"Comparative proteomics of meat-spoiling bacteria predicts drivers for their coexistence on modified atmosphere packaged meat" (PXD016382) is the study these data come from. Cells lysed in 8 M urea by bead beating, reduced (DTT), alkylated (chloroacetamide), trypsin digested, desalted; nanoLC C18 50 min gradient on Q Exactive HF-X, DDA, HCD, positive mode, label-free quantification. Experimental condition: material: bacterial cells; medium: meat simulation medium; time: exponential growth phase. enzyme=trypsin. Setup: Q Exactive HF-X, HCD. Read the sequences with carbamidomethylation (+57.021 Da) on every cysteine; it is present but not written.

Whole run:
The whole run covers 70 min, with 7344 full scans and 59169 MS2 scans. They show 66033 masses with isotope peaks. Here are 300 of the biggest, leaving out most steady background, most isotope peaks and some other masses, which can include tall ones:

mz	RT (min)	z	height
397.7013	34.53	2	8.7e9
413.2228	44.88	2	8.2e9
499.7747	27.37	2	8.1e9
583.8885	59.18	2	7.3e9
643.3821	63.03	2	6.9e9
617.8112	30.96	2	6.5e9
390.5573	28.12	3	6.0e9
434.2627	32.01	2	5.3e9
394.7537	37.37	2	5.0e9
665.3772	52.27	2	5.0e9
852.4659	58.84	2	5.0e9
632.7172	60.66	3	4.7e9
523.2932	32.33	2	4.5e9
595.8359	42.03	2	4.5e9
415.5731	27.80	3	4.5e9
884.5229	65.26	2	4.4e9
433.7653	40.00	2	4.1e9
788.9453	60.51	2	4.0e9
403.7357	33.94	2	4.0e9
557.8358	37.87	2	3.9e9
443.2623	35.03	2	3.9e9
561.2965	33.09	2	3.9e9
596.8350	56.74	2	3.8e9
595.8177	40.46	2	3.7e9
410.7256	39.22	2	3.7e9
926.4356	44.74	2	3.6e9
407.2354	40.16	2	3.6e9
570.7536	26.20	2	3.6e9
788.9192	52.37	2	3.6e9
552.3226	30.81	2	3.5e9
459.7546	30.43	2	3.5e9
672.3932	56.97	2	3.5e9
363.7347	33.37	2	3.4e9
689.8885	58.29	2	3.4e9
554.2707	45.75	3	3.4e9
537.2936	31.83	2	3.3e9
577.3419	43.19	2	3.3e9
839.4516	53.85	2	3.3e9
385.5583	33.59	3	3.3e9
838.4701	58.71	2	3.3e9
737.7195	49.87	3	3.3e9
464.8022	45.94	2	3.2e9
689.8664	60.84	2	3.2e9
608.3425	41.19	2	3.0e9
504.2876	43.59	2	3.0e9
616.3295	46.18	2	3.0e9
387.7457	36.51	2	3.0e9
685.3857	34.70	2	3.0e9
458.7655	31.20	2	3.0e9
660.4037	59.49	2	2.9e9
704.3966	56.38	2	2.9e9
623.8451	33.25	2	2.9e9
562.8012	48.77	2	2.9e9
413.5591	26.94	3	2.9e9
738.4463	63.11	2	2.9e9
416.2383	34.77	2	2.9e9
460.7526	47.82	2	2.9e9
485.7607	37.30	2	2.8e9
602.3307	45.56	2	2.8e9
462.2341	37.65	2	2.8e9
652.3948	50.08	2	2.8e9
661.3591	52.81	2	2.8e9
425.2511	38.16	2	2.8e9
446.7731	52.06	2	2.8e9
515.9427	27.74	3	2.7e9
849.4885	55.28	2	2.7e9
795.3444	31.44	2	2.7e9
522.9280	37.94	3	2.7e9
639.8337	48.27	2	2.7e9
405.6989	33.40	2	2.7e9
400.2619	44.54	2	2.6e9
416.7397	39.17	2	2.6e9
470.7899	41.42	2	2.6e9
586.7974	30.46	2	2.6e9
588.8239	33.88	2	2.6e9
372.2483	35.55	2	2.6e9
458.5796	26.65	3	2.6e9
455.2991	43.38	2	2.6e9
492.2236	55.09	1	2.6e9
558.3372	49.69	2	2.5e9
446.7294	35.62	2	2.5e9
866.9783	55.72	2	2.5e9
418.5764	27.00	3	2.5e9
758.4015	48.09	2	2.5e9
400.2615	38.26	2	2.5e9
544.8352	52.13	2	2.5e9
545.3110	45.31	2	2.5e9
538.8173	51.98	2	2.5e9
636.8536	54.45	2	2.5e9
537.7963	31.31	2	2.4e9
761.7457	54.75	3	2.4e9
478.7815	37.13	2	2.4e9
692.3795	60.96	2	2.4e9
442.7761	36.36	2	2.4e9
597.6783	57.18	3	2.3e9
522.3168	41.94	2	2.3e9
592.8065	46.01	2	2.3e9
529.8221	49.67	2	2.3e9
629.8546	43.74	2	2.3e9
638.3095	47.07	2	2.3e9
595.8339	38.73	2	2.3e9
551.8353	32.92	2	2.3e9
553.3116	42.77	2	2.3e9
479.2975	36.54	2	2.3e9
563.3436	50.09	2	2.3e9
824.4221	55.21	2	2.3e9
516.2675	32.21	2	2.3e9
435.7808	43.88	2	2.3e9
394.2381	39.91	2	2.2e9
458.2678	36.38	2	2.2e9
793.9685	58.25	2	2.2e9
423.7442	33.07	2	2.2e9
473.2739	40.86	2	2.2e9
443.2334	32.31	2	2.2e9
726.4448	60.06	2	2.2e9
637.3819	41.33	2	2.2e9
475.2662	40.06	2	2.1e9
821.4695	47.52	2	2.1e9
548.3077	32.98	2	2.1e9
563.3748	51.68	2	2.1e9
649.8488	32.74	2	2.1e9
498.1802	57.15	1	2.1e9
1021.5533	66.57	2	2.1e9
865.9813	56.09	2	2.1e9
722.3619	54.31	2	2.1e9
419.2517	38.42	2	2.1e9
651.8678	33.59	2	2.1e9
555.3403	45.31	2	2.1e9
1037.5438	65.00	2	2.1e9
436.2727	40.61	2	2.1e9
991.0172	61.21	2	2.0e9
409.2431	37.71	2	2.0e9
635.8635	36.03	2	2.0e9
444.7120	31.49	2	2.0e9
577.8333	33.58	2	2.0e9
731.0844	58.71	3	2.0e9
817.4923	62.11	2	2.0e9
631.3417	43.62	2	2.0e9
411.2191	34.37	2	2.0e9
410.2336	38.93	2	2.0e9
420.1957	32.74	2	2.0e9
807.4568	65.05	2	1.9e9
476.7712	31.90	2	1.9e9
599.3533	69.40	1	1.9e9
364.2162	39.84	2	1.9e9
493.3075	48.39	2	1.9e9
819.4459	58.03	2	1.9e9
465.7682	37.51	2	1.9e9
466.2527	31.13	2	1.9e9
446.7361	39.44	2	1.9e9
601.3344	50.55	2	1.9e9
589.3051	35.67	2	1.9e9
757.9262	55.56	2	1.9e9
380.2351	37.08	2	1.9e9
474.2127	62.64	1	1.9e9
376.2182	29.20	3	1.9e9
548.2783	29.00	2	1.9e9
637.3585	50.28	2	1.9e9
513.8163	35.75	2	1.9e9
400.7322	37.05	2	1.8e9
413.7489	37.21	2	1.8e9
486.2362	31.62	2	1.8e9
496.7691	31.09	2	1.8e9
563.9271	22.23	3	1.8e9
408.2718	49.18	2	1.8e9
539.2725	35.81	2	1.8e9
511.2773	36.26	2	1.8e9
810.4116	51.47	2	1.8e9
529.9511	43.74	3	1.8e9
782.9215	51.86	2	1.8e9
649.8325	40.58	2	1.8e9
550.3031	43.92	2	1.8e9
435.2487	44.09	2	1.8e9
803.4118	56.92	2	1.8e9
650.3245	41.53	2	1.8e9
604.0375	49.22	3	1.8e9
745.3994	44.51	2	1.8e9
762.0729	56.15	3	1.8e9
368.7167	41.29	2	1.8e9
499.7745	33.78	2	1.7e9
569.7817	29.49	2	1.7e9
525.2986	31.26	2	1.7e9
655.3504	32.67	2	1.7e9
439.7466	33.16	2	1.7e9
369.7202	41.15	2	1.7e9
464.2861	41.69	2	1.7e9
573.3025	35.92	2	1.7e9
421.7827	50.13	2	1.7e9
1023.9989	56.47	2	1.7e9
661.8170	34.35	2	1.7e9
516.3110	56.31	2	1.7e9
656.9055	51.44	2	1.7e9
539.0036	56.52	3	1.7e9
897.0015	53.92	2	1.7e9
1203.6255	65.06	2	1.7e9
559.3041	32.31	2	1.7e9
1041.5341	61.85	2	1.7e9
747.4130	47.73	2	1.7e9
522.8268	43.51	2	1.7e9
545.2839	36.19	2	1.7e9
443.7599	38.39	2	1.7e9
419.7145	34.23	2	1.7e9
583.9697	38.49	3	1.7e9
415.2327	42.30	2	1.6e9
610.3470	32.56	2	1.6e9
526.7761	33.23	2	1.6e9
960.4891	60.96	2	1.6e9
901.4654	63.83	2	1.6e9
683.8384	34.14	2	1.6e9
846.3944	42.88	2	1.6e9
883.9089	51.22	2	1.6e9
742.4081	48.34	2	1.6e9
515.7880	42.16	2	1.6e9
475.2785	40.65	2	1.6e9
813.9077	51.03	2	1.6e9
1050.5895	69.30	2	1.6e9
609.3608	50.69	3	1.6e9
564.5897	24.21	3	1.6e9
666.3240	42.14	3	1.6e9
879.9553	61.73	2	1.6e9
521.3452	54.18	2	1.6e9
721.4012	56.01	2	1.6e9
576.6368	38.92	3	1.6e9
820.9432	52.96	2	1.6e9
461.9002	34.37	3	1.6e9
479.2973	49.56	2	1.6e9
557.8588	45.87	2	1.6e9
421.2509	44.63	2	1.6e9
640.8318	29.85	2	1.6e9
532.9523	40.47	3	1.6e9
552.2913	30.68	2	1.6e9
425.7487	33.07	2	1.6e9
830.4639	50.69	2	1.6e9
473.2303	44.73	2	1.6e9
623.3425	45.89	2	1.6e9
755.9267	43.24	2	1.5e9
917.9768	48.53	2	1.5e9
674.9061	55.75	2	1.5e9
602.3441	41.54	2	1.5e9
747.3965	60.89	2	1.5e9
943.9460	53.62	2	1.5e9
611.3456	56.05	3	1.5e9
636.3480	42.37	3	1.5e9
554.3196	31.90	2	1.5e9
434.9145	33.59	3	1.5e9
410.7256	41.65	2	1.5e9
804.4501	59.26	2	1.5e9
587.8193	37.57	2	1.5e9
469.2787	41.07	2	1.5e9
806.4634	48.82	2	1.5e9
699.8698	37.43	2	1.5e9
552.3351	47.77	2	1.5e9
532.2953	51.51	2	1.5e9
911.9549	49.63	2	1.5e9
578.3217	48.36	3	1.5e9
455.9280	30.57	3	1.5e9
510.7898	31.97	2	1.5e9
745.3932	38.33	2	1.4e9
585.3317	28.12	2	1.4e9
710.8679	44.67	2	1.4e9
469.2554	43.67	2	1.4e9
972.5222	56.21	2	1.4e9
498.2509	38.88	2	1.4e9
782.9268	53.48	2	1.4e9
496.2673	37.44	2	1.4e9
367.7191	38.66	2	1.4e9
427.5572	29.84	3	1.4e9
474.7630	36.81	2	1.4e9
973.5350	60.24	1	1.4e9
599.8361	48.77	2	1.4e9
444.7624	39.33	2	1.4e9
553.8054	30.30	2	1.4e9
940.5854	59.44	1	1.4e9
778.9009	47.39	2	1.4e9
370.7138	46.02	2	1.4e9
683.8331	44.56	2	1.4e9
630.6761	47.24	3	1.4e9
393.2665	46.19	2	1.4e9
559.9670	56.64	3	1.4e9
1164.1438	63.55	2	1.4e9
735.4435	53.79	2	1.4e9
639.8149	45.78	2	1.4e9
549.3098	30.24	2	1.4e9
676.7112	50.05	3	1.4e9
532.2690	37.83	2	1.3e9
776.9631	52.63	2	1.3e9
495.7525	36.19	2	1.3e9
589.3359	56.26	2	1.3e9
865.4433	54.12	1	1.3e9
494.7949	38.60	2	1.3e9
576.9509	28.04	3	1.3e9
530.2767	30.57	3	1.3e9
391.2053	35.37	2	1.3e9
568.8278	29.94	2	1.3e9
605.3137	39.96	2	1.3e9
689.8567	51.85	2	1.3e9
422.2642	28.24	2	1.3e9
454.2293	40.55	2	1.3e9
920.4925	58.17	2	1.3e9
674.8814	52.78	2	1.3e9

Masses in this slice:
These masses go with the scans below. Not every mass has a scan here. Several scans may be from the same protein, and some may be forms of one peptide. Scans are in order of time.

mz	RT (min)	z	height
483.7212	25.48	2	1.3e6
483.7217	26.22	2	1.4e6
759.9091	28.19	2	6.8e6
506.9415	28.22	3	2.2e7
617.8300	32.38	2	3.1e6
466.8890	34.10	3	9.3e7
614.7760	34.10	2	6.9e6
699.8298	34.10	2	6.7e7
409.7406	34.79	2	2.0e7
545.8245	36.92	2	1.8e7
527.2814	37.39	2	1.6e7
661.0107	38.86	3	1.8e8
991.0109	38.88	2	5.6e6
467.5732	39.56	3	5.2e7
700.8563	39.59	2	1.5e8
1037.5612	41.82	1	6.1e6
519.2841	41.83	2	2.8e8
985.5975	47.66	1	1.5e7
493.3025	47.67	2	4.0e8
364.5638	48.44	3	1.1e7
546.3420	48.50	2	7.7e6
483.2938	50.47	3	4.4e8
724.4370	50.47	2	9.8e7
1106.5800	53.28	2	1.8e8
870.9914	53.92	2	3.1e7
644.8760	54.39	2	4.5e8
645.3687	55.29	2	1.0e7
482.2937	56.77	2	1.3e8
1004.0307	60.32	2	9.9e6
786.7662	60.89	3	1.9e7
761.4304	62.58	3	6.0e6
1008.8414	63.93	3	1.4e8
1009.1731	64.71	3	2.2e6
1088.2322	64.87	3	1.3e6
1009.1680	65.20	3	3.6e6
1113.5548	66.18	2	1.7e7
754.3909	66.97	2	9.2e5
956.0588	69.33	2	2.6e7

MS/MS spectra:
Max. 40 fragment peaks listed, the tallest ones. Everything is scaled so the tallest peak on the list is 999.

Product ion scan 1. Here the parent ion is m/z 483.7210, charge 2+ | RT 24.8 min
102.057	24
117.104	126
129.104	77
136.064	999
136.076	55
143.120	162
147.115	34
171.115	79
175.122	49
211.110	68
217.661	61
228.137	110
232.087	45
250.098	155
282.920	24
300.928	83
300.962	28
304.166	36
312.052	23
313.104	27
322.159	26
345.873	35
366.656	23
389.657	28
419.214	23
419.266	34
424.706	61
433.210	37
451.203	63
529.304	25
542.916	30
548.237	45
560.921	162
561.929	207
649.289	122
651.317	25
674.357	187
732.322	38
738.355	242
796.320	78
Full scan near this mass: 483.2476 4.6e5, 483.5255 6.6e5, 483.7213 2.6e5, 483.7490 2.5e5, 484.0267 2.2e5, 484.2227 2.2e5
Peak labels: 102.057: imm(E); 143.120: a2; 171.115: b2; 175.122: y1; 304.166: y2; 389.657: y6-H2O++; 433.210: y3; 548.237: y4; 649.289: y5; 732.322: y6-CH4SO; 796.320: y6
Possible identities:
1. GLM[Oxidation]TDEER (99%)

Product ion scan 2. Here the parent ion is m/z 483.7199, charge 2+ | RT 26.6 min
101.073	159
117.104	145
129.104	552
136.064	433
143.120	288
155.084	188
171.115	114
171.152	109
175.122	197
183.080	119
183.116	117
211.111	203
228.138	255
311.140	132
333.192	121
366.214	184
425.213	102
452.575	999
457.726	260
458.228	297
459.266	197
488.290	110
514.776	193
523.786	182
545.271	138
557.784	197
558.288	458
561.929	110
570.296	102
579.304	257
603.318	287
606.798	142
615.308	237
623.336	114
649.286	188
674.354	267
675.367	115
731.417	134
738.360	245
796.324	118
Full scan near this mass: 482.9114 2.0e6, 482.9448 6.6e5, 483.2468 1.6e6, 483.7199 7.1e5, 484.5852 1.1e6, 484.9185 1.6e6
Same precursor as scan 1, but 2 min later. Shared peaks include scan 1's b2, y1, y5 and y6.
Peak labels: 143.120: a2; 171.115: b2; 175.122: y1; 649.286: y5; 796.324: y6
Possible identities:
1. GLM[Oxidation]TDEER (90%)

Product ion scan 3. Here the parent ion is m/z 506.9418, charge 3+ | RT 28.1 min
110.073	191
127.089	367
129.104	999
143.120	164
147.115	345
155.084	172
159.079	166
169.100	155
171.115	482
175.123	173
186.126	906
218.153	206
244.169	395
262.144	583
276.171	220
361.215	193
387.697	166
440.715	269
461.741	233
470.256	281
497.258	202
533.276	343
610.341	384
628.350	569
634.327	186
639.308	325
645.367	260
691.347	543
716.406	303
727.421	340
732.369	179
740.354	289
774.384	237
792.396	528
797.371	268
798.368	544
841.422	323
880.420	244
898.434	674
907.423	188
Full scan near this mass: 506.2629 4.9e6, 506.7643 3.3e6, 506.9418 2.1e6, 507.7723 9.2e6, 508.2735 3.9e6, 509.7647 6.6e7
Peak labels: 175.123: y1; 276.171: y2; 387.697: y7-H2O++; 533.276: y4; 610.341: b5-H2O; 628.350: b5; 634.327: y5; 691.347: y6; 727.421: b6; 774.384: y7-H2O; 792.396: y7
Possible identities:
1. QREITVTGTQETR (99%)

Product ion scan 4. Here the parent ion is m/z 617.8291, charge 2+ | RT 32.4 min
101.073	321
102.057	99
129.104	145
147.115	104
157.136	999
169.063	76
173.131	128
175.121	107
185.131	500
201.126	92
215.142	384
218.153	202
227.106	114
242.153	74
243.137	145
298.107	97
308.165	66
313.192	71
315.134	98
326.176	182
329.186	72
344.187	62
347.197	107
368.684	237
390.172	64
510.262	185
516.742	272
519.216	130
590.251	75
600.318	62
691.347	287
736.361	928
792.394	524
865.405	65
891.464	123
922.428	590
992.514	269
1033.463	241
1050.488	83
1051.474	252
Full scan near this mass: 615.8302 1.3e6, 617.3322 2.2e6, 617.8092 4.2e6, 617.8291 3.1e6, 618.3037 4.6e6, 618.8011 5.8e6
Relative to scan 3, this peptide measures about 284.16 Da lighter. Recurring here: scan 3's y1, y6 and y7. Moved by the same mass: scan 3's b5 to 344.187 (b3 here).
Peak labels: 101.073: imm(Q); 102.057: a1; 175.121: y1; 215.142: a2; 243.137: b2; 326.176: b3-H2O; 344.187: b3; 691.347: y6; 792.394: y7; 891.464: y8; 992.514: y9
Possible identities:
1. EITVTGTQETR (99%)
Apparently also in the isolation window: ALQGEPEYEAK, charge 2, m/z 617.81; its peaks: 147.115: y1; 185.131: b2; 218.153: y2; 313.192: b3; 347.197: y3; 510.262: y4; 736.361: y6; 865.405: y7; 922.428: y8; 1050.488: y9

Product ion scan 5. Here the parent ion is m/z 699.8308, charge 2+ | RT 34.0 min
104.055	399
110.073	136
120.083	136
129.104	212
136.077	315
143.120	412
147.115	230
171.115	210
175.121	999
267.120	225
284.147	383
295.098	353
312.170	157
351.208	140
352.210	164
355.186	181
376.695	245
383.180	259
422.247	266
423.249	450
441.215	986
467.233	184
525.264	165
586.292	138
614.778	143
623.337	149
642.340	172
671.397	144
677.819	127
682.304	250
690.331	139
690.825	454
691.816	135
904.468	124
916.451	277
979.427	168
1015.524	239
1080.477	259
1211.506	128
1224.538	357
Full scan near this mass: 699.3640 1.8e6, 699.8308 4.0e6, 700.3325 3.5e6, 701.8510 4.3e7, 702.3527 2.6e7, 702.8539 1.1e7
Peak labels: 104.055: imm(M); 136.077: imm(Y); 143.120: a2; 171.115: b2; 175.121: y1; 284.147: b3-H2O; 376.695: y5++; 441.215: y6++; 467.233: y3; 614.778: y9++; 623.337: y4; 690.825: prec-H2O++; 979.427: y7-NH3; 1080.477: y8-NH3; 1224.538: b10
Possible identities:
1. GLMTDEERYER (99%)

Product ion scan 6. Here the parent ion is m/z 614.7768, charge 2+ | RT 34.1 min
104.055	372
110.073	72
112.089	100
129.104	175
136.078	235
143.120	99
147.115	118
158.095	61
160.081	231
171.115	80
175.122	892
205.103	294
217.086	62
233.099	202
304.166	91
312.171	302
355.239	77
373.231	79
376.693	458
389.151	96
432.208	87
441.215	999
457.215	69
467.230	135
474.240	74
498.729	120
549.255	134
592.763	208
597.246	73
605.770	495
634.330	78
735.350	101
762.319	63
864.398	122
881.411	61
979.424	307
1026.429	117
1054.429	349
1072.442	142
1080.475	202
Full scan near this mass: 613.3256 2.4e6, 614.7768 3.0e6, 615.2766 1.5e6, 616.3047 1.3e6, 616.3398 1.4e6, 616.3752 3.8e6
Compared with scan 5, the neutral mass is about 170.11 Da lighter. The two peak together, so the shorter may have broken off the longer in the ion source. Shared peaks include that scan's y1, y3, y5++ and y6++. Shifted by that mass: that scan's b10 to 1054.429 (b8 here).
Peak labels: 104.055: imm(M); 112.089: imm(R-NH3); 136.078: imm(Y); 158.095: y1-NH3; 175.122: y1; 205.103: a2; 217.086: internal-TD; 233.099: b2; 304.166: y2; 312.171: y4++; 376.693: y5++; 432.208: y6-H2O++; 441.215: y6++; 467.230: y3; 498.729: y7++; 549.255: y8++; 605.770: prec-H2O++; 735.350: y5-NH3; 762.319: b6; 864.398: y6-NH3; 979.424: y7-NH3; 1026.429: a8; 1054.429: b8; 1080.475: y8-NH3
Possible identities:
1. MTDEERYER (99%)

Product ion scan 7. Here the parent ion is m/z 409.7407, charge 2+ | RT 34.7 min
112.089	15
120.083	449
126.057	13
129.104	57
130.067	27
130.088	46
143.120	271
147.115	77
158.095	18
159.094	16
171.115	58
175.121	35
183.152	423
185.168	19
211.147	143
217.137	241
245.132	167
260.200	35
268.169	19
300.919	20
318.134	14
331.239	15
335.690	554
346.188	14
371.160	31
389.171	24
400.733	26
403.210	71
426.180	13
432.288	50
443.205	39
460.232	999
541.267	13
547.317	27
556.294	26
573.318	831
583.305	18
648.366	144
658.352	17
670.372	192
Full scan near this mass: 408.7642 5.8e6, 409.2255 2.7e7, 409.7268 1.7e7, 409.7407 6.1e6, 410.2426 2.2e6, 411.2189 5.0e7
Peak labels: 129.104: y1-H2O; 130.088: y1-NH3; 143.120: a2; 147.115: y1; 171.115: b2; 260.200: y2; 331.239: y3; 400.733: prec-H2O++; 432.288: y4; 541.267: b6-H2O; 547.317: y5; 648.366: y6
Possible identities:
1. GLTDTALK (90%)
Apparently also in the isolation window: FPLGGNGR, charge 2, m/z 409.23; its peaks: 175.121: y1; 245.132: b2; 346.188: y3; 403.210: y4; 460.232: y5; 573.318: y6; 670.372: y7

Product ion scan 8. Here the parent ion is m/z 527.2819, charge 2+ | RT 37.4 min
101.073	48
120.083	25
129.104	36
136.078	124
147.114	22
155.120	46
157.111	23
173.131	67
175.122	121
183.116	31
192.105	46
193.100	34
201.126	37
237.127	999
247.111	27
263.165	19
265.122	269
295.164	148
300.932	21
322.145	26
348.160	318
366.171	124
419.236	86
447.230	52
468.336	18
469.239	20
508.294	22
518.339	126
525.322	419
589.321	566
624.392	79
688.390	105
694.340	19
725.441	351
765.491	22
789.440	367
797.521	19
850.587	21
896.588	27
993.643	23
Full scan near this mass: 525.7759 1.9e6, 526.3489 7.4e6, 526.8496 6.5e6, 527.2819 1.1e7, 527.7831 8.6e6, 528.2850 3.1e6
Peak labels: 136.078: imm(Y); 157.111: y1-H2O; 173.131: internal-TV-CO; 175.122: y1; 183.116: internal-TV-H2O; 201.126: internal-TV; 237.127: a2; 247.111: b2-H2O; 263.165: y5-CH4SO++; 265.122: b2; 295.164: y5++; 348.160: b3-H2O; 366.171: b3; 447.230: b4-H2O; 525.322: y5-CH4SO; 589.321: y5; 624.392: y6-CH4SO; 688.390: y6; 725.441: y7-CH4SO; 789.440: y7
Possible identities:
1. TYTVPM[Oxidation]VAR (99%)

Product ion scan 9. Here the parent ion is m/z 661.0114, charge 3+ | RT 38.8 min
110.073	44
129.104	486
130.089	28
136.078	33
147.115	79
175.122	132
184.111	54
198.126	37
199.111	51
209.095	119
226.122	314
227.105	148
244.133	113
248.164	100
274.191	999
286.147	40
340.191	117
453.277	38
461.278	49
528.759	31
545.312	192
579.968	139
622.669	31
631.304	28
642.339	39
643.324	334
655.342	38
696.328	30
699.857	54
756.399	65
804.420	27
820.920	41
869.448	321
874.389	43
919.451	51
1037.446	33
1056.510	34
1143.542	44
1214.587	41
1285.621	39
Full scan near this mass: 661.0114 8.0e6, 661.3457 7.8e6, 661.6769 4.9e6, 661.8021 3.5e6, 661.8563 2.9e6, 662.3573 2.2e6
Peak labels: 110.073: imm(H); 129.104: y1-H2O; 130.089: y1-NH3; 147.115: y1; 226.122: b2-H2O; 227.105: b2-NH3; 244.133: b2; 248.164: y2; 340.191: b6-NH3++; 453.277: internal-PEIL; 461.278: y4; 528.759: y9++; 579.968: y16+++; 622.669: y17+++; 699.857: y13++; 756.399: y14++; 804.420: y7; 820.920: y15++; 869.448: y16++; 919.451: y8; 1056.510: y9; 1143.542: y10; 1214.587: y11; 1285.621: y12
Possible identities:
1. DKPEILAASHDEVDNVTK (99%)

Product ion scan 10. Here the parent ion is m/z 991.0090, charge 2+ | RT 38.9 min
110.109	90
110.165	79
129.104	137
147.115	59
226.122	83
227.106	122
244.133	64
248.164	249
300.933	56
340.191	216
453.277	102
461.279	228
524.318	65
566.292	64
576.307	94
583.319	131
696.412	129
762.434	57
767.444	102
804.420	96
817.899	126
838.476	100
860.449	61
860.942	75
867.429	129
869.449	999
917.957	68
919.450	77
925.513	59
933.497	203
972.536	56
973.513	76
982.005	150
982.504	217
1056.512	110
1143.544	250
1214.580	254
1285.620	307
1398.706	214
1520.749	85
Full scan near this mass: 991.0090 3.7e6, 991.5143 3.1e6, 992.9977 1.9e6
Same neutral mass as scan 9, at another charge and at about the same time. The peaks in common include scan 9's y4, y7, y8, y9, y10, y11, y12 and y16++.
Peak labels: 129.104: y1-H2O; 147.115: y1; 226.122: b2-H2O; 227.106: b2-NH3; 244.133: b2; 248.164: y2; 340.191: internal-PEI; 453.277: internal-PEIL; 461.279: y4; 524.318: internal-PEILA; 566.292: b5-NH3; 576.307: y5; 583.319: b5; 767.444: b7; 804.420: y7; 817.899: b15++; 838.476: b8; 860.449: y16-H2O++; 860.942: y16-NH3++; 867.429: b16++; 869.449: y16++; 917.957: b17++; 919.450: y8; 925.513: b9; 933.497: y17++; 982.005: prec-H2O++; 982.504: prec-NH3++; 1056.512: y9; 1143.544: y10; 1214.580: y11; 1285.620: y12; 1398.706: y13; 1520.749: b14
Possible identities:
1. DKPEILAASHDEVDNVTK (99%)

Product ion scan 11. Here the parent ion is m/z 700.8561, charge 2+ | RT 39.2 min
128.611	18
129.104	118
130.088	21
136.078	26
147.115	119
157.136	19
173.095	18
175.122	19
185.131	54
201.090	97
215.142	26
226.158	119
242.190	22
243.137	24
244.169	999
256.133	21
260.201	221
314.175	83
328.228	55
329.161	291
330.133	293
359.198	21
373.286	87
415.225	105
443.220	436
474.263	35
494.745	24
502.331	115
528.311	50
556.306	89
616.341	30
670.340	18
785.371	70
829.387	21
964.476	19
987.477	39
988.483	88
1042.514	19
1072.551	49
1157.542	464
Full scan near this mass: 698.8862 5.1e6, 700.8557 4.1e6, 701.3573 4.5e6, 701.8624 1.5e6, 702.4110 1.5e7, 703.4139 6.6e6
Peak labels: 129.104: y1-H2O; 130.088: y1-NH3; 147.115: y1; 226.158: y2-H2O; 244.169: y2; 329.161: b3; 359.198: y3; 616.341: y6; 670.340: b6; 785.371: b7; 1042.514: b10; 1072.551: y10; 1157.542: b11
Possible identities:
1. RGDPLMDGSIDPK (99%)

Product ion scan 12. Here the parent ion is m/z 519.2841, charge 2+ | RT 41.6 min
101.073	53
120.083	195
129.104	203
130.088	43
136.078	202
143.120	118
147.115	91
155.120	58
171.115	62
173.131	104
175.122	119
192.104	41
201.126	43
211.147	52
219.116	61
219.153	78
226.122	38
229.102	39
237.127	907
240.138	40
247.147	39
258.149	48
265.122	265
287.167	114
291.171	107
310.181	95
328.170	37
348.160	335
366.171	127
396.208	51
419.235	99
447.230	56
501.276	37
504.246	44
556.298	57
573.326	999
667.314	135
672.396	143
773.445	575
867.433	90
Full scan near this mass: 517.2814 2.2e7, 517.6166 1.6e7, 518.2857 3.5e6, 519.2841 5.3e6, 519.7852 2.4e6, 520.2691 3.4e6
Relative to scan 8, the neutral mass is about 16.00 Da lighter. Recurring here: that scan's b2, b3 and y1. Shifted by that mass, divided by the ion's charge: scan 8's y5 to 573.326, y5++ to 287.167, y6 to 672.396, y7 to 773.445.
Peak labels: 136.078: imm(Y); 143.120: internal-VA-CO; 171.115: internal-VA; 173.131: internal-TV-CO; 175.122: y1; 201.126: internal-TV; 229.102: internal-PM; 237.127: a2; 265.122: b2; 287.167: y5++; 348.160: b3-H2O; 366.171: b3; 447.230: b4-H2O; 556.298: y5-NH3; 573.326: y5; 672.396: y6; 773.445: y7
Possible identities:
1. TYTVPMVAR (99%)

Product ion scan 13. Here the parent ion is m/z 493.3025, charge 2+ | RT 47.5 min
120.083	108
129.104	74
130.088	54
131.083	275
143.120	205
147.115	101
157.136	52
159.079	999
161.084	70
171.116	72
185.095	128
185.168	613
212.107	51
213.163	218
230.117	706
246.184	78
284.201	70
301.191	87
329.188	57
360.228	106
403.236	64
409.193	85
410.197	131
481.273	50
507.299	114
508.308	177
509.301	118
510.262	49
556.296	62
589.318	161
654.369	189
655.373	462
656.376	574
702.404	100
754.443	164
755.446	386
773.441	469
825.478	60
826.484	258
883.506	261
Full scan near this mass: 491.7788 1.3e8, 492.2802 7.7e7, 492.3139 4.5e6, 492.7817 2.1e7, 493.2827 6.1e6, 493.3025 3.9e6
Peak labels: 129.104: y1-H2O; 130.088: y1-NH3; 147.115: y1; 185.168: a2; 213.163: b2; 284.201: b3; 403.236: y4; 589.318: y5; 702.404: y6; 773.441: y7
Possible identities:
1. VIAIWNAAK (99%)
Apparently also in the isolation window: TGAVFFNVK, charge 2, m/z 491.78; its peaks: 159.079: b2; 230.117: b3; 246.184: y2; 329.188: b4; 360.228: y3; 507.299: y4; 654.369: y5

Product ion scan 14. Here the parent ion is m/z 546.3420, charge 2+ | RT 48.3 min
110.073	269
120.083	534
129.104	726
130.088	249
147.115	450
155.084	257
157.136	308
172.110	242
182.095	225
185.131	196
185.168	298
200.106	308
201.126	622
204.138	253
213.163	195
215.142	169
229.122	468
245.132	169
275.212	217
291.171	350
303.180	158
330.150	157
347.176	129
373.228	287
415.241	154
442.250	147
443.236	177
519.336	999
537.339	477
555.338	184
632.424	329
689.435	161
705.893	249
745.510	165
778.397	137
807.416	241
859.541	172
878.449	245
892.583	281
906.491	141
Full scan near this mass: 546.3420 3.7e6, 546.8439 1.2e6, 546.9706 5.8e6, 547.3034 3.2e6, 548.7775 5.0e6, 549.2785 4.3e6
Peak labels: 120.083: imm(F); 129.104: y1-H2O; 130.088: y1-NH3; 147.115: y1; 172.110: a2; 182.095: b2-H2O; 200.106: b2; 245.132: internal-PF; 275.212: y2; 330.150: b3-NH3; 347.176: b3; 373.228: internal-PFK; 442.250: b4-H2O; 443.236: b4-NH3; 519.336: y4; 537.339: prec-H2O++; 555.338: b5-H2O; 632.424: y5; 745.510: y6; 892.583: y7
Possible identities:
1. QAFLLPFKK (99%)

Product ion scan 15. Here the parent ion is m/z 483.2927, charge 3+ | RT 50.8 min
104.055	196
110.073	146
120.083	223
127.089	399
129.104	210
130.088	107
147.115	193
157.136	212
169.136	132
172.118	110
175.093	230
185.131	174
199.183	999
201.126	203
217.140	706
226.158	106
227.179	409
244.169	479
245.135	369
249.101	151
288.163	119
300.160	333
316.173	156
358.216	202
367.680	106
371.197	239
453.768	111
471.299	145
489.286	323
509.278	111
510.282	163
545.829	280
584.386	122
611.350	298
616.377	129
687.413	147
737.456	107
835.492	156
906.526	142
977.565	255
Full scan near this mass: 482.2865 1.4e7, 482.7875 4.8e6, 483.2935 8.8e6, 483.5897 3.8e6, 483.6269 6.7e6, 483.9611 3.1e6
Peak labels: 104.055: imm(M); 110.073: imm(H); 129.104: y1-H2O; 130.088: y1-NH3; 147.115: y1; 157.136: internal-LA-CO; 185.131: internal-LA; 199.183: a2; 217.140: internal-LM-CO; 226.158: y2-H2O; 227.179: b2; 244.169: y2; 245.135: internal-LM; 316.173: internal-MLA; 358.216: b3; 453.768: y8++; 471.299: b4; 489.286: b9++; 545.829: b10++; 584.386: y5; 611.350: y11++; 835.492: y7; 906.526: y8; 977.565: b9
Possible identities:
1. ILMLAANHILNPK (99%)

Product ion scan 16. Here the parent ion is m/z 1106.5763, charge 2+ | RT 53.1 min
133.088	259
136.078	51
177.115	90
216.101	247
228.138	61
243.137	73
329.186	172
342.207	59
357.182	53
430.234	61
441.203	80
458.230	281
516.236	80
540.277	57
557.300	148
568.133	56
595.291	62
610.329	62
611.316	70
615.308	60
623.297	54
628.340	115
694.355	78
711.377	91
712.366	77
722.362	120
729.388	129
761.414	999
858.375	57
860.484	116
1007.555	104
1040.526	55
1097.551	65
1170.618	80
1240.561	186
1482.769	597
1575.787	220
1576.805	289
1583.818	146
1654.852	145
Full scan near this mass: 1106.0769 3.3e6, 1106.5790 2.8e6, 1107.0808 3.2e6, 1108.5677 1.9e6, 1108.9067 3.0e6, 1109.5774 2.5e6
Peak labels: 136.078: imm(Y); 216.101: b2; 228.138: internal-NL; 243.137: internal-LE; 329.186: b3; 342.207: internal-LEV; 357.182: internal-NLE; 430.234: a4; 441.203: b4-NH3; 458.230: b4; 516.236: internal-PTTTD; 540.277: b5-NH3; 557.300: b5; 610.329: b6-H2O; 611.316: b6-NH3; 615.308: internal-PTTTDV; 628.340: b6; 711.377: b7-H2O; 712.366: b7-NH3; 722.362: internal-PSQYFV; 729.388: b7; 761.414: y7; 860.484: y8; 1007.555: y9; 1170.618: y10; 1482.769: y13; 1583.818: y14; 1654.852: y15
Possible identities:
1. TNLEVATPSQYFVPTTTDVK with an M+1 precursor (99%)

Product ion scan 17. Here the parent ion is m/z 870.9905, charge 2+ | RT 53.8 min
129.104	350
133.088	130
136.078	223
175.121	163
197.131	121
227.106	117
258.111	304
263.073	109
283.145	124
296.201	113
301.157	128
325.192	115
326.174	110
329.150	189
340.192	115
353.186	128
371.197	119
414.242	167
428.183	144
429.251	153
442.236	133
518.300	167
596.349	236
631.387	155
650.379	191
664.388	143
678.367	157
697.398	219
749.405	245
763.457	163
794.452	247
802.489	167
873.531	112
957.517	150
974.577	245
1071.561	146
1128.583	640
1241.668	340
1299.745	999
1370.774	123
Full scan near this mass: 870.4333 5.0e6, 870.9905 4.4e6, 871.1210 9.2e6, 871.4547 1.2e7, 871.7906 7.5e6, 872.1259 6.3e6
Peak labels: 175.121: y1; 258.111: b3; 326.174: internal-PEV; 353.186: b4-H2O; 371.197: b4; 414.242: a5; 442.236: b5; 650.379: y13++; 802.489: y8; 873.531: y9; 974.577: y10; 1299.745: y13; 1370.774: y14
Possible identities:
1. EGALAPEVTAGLSTVAVR (90%)
Apparently also in the isolation window: DGKPVVTPSQDM[Oxidation]VLGNYYLTLER, charge 3, m/z 871.12; its peaks: 301.157: b3; 518.300: y4; 596.349: b6; 631.387: y5; 697.398: b7; 794.452: b8; 957.517: y7; 1071.561: y8; 1128.583: y9; 1241.668: y10

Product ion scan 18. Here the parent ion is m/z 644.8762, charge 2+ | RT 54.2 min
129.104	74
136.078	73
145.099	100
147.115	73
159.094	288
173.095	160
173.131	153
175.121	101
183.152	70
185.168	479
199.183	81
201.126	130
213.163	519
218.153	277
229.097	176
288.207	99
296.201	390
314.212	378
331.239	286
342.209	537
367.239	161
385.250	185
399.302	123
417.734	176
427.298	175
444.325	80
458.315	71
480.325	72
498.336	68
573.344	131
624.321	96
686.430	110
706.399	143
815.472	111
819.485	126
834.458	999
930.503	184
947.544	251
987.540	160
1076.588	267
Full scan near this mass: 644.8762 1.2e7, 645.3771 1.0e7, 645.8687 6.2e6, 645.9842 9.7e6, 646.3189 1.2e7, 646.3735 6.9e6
Peak labels: 175.121: y1; 185.168: a2; 213.163: b2; 314.212: a3; 342.209: b3; 417.734: y7++; 624.321: y5; 834.458: y7; 947.544: y8; 1076.588: y9
Possible identities:
1. IVELPITSNFR (99%)
Apparently also in the isolation window: GDWDELDIVAR, charge 2, m/z 644.82; its peaks: 458.315: y4; 573.344: y5; 686.430: y6; 815.472: y7; 930.503: y8

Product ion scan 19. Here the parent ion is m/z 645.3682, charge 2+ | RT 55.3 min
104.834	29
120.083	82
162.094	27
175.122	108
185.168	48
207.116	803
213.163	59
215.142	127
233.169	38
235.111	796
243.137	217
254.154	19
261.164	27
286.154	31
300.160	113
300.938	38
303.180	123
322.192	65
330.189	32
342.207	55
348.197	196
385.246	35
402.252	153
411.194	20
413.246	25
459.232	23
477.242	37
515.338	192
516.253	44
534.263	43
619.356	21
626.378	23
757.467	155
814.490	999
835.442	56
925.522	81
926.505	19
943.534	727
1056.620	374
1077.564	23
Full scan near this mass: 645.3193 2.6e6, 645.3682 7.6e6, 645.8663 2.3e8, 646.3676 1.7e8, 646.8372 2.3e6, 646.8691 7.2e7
Peak labels: 120.083: imm(F); 175.122: y1; 185.168: a2; 213.163: b2; 322.192: y2; 342.207: b3; 835.442: y7; 1077.564: y9
Possible identities:
1. IVELPITSN[Deamidated]FR (50%)
2. something else (50%)

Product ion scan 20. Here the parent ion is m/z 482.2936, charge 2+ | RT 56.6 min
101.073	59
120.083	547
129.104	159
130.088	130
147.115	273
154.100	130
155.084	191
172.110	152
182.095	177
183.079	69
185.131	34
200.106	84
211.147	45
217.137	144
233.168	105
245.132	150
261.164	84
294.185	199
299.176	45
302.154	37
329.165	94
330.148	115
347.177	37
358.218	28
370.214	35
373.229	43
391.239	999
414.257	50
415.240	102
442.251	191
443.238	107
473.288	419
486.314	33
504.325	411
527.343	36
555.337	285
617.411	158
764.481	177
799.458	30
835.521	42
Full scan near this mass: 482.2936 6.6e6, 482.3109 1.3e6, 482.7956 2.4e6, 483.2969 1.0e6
Against scan 14, the neutral mass is about 128.10 Da lighter. Recurring here: that scan's b2, b3 and y1. Shifted by that mass: scan 14's y4 to 391.239 (y3 here), y5 to 504.325 (y4 here), y6 to 617.411 (y5 here), y7 to 764.481 (y6 here).
Peak labels: 101.073: a1; 120.083: imm(F); 129.104: y1-H2O; 130.088: y1-NH3; 147.115: y1; 172.110: a2; 182.095: b2-H2O; 183.079: b2-NH3; 200.106: b2; 211.147: internal-LP; 217.137: internal-PF-CO; 233.168: internal-FL-CO; 245.132: internal-PF; 261.164: internal-FL; 294.185: y2; 329.165: b3-H2O; 330.148: b3-NH3; 347.177: b3; 358.218: internal-LPF; 373.229: y3-H2O; 391.239: y3; 442.251: b4-H2O; 443.238: b4-NH3; 473.288: prec-H2O++; 486.314: y4-H2O; 504.325: y4; 555.337: b5-H2O; 617.411: y5; 764.481: y6; 799.458: b7-H2O; 835.521: y7
Possible identities:
1. QAFLLPFK (99%)

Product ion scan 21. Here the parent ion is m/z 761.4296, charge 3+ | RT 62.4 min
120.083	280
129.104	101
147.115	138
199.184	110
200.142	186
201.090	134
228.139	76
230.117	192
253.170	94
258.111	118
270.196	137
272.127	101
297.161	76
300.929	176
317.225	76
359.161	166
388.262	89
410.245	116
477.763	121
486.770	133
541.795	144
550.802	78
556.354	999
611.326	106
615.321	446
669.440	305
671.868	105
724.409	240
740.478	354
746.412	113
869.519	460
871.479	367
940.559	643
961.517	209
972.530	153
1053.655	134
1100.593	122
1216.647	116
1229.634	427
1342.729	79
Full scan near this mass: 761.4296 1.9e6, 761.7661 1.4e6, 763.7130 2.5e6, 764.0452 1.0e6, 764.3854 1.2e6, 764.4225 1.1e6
Peak labels: 120.083: imm(F); 129.104: y1-H2O; 147.115: y1; 201.090: internal-AE; 230.117: internal-TQ; 253.170: b2-NH3; 258.111: internal-QE; 270.196: b2; 272.127: internal-AEA; 297.161: b5-H2O++; 317.225: y3; 359.161: internal-TQE; 388.262: y4; 410.245: internal-PAAGI; 477.763: b8-H2O++; 486.770: b8++; 541.795: b9-H2O++; 550.802: b9++; 556.354: y6; 611.326: b5; 615.321: b10++; 669.440: y7; 671.868: b11++; 724.409: b6; 740.478: y8; 869.519: y9; 871.479: b7; 940.559: y10; 972.530: b8; 1053.655: y11; 1100.593: b9; 1229.634: b10; 1342.729: b11
Possible identities:
1. IRPDELFTQEIAEAIPAAGIK (99%)

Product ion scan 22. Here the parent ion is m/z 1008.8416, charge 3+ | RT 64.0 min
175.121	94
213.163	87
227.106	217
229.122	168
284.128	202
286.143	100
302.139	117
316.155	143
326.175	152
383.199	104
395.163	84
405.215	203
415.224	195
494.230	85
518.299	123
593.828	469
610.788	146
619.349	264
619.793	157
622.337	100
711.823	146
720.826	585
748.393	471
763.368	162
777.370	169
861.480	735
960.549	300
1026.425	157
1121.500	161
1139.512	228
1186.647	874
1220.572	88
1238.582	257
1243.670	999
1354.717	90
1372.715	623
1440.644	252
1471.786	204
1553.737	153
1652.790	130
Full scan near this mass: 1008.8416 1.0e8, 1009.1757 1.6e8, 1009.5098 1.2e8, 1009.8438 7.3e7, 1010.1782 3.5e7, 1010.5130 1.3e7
Peak labels: 175.121: y1; 213.163: internal-LV; 227.106: internal-PE; 229.122: internal-DI; 284.128: internal-EGP; 286.143: internal-VEG; 302.139: internal-VSD; 316.155: internal-SDI; 326.175: internal-PEV; 383.199: internal-VEGP; 405.215: y3; 415.224: internal-LVSD; 518.299: y4; 593.828: y10++; 610.788: b12-H2O++; 619.349: y5; 619.793: b12++; 622.337: y11++; 711.823: b14-H2O++; 720.826: b14++; 748.393: y6; 777.370: b15++; 861.480: y7; 960.549: y8; 1026.425: b10; 1121.500: b11-H2O; 1139.512: b11; 1186.647: y10; 1220.572: b12-H2O; 1238.582: b12; 1243.670: y11; 1372.715: y12; 1440.644: b14; 1471.786: y13; 1553.737: b15; 1652.790: b16
Possible identities:
1. ETNDGSDHGLLVSDIVEGPEVIETLTER (99%)

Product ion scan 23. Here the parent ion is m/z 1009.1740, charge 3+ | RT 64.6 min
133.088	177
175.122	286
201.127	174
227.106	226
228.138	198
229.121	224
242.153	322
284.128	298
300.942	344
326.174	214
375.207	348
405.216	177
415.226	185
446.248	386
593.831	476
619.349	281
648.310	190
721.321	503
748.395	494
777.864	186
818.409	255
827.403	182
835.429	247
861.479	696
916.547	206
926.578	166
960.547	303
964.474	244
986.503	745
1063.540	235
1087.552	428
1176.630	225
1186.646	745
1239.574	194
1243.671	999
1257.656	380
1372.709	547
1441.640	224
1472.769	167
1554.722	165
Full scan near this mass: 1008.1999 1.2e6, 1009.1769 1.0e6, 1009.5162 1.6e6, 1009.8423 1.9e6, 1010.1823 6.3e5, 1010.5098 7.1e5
Relative to scan 22, the neutral mass is about 1.00 Da heavier. Shared peaks include that scan's y5, y6, y7, y8, y10, y10++, y11 and y12. Shifted by that mass, divided by the ion's charge: that scan's b12 to 1239.574, b14 to 1441.640, b14++ to 721.321, b15 to 1554.722, b15++ to 777.864.
Peak labels: 175.122: y1; 201.127: internal-DI-CO; 227.106: internal-PE; 229.121: internal-DI; 284.128: internal-EGP; 326.174: internal-PEV; 405.216: y3; 415.226: internal-LVSD; 593.831: y10++; 619.349: y5; 721.321: b14++; 748.395: y6; 777.864: b15++; 827.403: b16++; 861.479: y7; 960.547: y8; 1186.646: y10; 1239.574: b12; 1243.671: y11; 1372.709: y12; 1441.640: b14; 1554.722: b15
Possible identities:
1. ETN[Deamidated]DGSDHGLLVSDIVEGPEVIETLTER (75%)
2. something else (25%)

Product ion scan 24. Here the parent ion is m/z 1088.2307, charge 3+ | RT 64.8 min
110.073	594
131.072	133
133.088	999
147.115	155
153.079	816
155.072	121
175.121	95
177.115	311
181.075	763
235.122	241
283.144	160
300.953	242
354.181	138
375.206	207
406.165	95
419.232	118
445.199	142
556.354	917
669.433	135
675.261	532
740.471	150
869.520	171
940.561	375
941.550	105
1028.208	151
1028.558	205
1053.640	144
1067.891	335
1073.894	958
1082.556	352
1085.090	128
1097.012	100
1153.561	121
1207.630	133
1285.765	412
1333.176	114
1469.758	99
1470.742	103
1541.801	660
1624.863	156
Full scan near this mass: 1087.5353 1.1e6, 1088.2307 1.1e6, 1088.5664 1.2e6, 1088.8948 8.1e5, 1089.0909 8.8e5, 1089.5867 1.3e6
Peak labels: no assignments
Possible identities: unassigned

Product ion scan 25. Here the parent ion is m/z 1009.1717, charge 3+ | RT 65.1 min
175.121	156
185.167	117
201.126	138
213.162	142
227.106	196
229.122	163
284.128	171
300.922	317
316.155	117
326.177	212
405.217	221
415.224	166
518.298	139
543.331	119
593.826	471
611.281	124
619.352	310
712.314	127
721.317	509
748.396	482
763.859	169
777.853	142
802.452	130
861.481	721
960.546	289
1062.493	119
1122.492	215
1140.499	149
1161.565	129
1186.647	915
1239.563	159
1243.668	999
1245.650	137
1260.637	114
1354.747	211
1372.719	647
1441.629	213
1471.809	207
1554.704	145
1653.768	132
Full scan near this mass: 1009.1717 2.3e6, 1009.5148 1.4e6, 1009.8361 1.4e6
Relative to scan 22, this peptide measures about 0.99 Da heavier. The peaks in common include scan 22's y6, y7, y8, y10, y10++, y11, y12 and y13. Moved by the same mass, divided by the ion's charge: that scan's b11 to 1140.499, b12 to 1239.563, b14 to 1441.629, b14++ to 721.317, b15 to 1554.704.
Peak labels: 175.121: y1; 185.167: internal-LV-CO; 201.126: internal-DI-CO; 213.162: internal-LV; 227.106: internal-PE; 229.122: internal-DI; 284.128: internal-EGP; 316.155: internal-SDI; 326.177: internal-PEV; 405.217: y3; 415.224: internal-LVSD; 518.298: y4; 593.826: y10++; 611.281: b12-H2O++; 619.352: y5; 712.314: b14-H2O++; 721.317: b14++; 748.396: y6; 777.853: b15++; 861.481: y7; 960.546: y8; 1122.492: b11-H2O; 1140.499: b11; 1186.647: y10; 1239.563: b12; 1243.668: y11; 1245.650: y23-H2O++; 1372.719: y12; 1441.629: b14; 1471.809: y13; 1554.704: b15; 1653.768: b16
Possible identities:
1. ETN[Deamidated]DGSDHGLLVSDIVEGPEVIETLTER (85%)
2. something else (15%)

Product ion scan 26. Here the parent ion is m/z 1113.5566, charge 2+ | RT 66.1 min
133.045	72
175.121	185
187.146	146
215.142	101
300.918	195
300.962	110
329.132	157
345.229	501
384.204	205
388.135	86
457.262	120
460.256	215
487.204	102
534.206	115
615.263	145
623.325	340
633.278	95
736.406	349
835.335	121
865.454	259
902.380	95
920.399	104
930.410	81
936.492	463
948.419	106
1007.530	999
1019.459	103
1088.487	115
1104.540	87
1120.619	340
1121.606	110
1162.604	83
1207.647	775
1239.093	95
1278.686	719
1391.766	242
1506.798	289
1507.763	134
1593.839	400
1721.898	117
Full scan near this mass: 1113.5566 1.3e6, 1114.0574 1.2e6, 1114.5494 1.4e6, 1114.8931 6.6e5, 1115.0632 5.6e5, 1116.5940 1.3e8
Peak labels: 133.045: imm(C(cam)); 175.121: y1; 329.132: b3-H2O; 345.229: y3; 460.256: y4; 487.204: b5-H2O; 615.263: b6-H2O; 623.325: y5; 633.278: b6; 736.406: y6; 835.335: b8; 865.454: y7; 930.410: b9-H2O; 936.492: y8; 948.419: b9; 1007.530: y9; 1019.459: b10; 1088.487: b11-H2O; 1104.540: prec-H2O++; 1120.619: y10; 1207.647: y11; 1278.686: y12; 1391.766: y13; 1506.798: y14; 1593.839: y15; 1721.898: y16
Possible identities:
1. VSCGTQSDLASIAAELYDGLR (99%)

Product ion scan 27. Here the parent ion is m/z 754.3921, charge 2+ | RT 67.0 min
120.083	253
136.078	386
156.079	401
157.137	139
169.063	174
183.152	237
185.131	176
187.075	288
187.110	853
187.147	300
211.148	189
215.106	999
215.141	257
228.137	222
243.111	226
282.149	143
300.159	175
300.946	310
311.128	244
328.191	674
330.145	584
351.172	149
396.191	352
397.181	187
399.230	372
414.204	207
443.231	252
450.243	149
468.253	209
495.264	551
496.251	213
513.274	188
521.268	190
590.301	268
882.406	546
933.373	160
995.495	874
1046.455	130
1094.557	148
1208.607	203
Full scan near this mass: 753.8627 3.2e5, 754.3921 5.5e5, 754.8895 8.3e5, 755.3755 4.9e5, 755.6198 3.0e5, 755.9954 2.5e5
Peak labels: 120.083: imm(F); 136.078: imm(Y); 156.079: y1; 169.063: b2-H2O; 187.075: b2; 228.137: internal-LN; 243.111: y2; 282.149: b3-H2O; 300.159: b3; 330.145: y3; 396.191: b4-H2O; 397.181: b4-NH3; 414.204: b4; 443.231: y4; 495.264: b5-H2O; 496.251: b5-NH3; 513.274: b5; 590.301: y5; 882.406: y7; 995.495: y8; 1094.557: y9; 1208.607: y10
Possible identities:
1. EGLNVLEYFISSH (90%)

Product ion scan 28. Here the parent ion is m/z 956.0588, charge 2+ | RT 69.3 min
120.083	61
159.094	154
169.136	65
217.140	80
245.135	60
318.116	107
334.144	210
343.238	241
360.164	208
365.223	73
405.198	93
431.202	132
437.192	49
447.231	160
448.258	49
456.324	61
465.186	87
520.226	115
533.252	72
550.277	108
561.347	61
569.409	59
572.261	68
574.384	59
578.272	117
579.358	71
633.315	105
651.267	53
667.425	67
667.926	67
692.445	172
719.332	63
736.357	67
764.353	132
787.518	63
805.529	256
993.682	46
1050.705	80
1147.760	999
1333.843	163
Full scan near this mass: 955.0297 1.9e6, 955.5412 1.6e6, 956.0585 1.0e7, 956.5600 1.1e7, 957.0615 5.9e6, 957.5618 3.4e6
Peak labels: 120.083: imm(F); 159.094: imm(W); 217.140: a2; 245.135: b2; 318.116: internal-MDA; 334.144: internal-DAF; 343.238: y3; 360.164: b3; 365.223: internal-PGPL; 405.198: internal-AFW; 431.202: b4; 456.324: y4; 465.186: internal-MDAF; 520.226: internal-DAFW; 550.277: a5; 569.409: y5; 574.384: y11++; 578.272: b5; 579.358: internal-PGPLTI; 667.425: y12++; 667.926: y12++ isotope; 736.357: a6; 764.353: b6; 993.682: y9; 1050.705: y10; 1147.760: y11; 1333.843: y12
Possible identities:
1. LMDAFWPGPLTILLPVK (99%)

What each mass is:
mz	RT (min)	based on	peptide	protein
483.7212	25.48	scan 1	GLM[Oxidation]TDEER	rpoC
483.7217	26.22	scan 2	GLM[Oxidation]TDEER	rpoC
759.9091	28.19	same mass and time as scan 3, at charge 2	QREITVTGTQETR	rpoC
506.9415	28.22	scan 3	QREITVTGTQETR	rpoC
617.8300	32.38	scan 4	EITVTGTQETR	rpoC
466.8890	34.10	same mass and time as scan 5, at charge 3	GLMTDEERYER	rpoC
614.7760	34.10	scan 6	MTDEERYER	rpoC
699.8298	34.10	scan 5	GLMTDEERYER	rpoC
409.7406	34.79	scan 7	GLTDTALK	rpoC
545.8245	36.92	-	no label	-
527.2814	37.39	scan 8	TYTVPM[Oxidation]VAR	rpoC
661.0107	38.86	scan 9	DKPEILAASHDEVDNVTK	rpoC
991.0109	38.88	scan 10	DKPEILAASHDEVDNVTK	rpoC
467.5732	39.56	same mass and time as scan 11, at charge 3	RGDPLMDGSIDPK	rpoC
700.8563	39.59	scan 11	RGDPLMDGSIDPK	rpoC
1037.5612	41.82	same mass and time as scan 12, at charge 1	TYTVPMVAR	rpoC
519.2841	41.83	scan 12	TYTVPMVAR	rpoC
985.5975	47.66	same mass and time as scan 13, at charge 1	VIAIWNAAK	rpoC
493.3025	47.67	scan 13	VIAIWNAAK	rpoC
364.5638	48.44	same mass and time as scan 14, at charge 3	QAFLLPFKK	rpoC
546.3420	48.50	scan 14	QAFLLPFKK	rpoC
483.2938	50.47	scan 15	ILMLAANHILNPK	rpoC
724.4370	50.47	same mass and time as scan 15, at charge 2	ILMLAANHILNPK	rpoC
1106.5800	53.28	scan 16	TNLEVATPSQYFVPTTTDVK with an M+1 precursor	rpoC
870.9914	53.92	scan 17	EGALAPEVTAGLSTVAVR	Threonylcarbamoyl-AMP synthase (A0A1D2LBU3)
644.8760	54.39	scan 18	IVELPITSNFR	rpoC
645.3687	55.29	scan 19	IVELPITSN[Deamidated]FR (only a guess)	rpoC, if the peptide is right
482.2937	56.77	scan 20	QAFLLPFK	rpoC
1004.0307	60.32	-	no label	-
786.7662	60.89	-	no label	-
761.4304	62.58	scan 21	IRPDELFTQEIAEAIPAAGIK	rpoC
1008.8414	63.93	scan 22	ETNDGSDHGLLVSDIVEGPEVIETLTER	rpoC
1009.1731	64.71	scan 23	ETN[Deamidated]DGSDHGLLVSDIVEGPEVIETLTER (uncertain)	rpoC, if the peptide is right
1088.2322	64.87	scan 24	no label	-
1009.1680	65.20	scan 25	ETN[Deamidated]DGSDHGLLVSDIVEGPEVIETLTER	rpoC
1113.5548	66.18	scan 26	VSCGTQSDLASIAAELYDGLR	Threonylcarbamoyl-AMP synthase (A0A1D2LBU3)
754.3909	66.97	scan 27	EGLNVLEYFISSH	rpoC
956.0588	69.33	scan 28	LMDAFWPGPLTILLPVK	Threonylcarbamoyl-AMP synthase (A0A1D2LBU3)

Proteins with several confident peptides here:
- Scans 1, 2, 3, 4, 5, 6, 7, 8, 9, 10, 11, 12, 13, 14, 15, 16, 18, 20, 21, 22, 25 and 27: 18 peptides of DNA-directed RNA polymerase subunit beta' (rpoC, P77839). These scans cover residues 471-483, 584-603, 609-617, 668-685, 690-709, 758-781, 786-793, 815-842, 862-882, 988-1009 and 1020-1032 of its 1053 residues. Scans 19 and 23 may belong here too.
- Scans 17, 26 and 28: 3 peptides of Threonylcarbamoyl-AMP synthase (CNY62_06860, A0A1D2LBU3). These scans cover residues 91-125 and 286-306 of its 349 residues.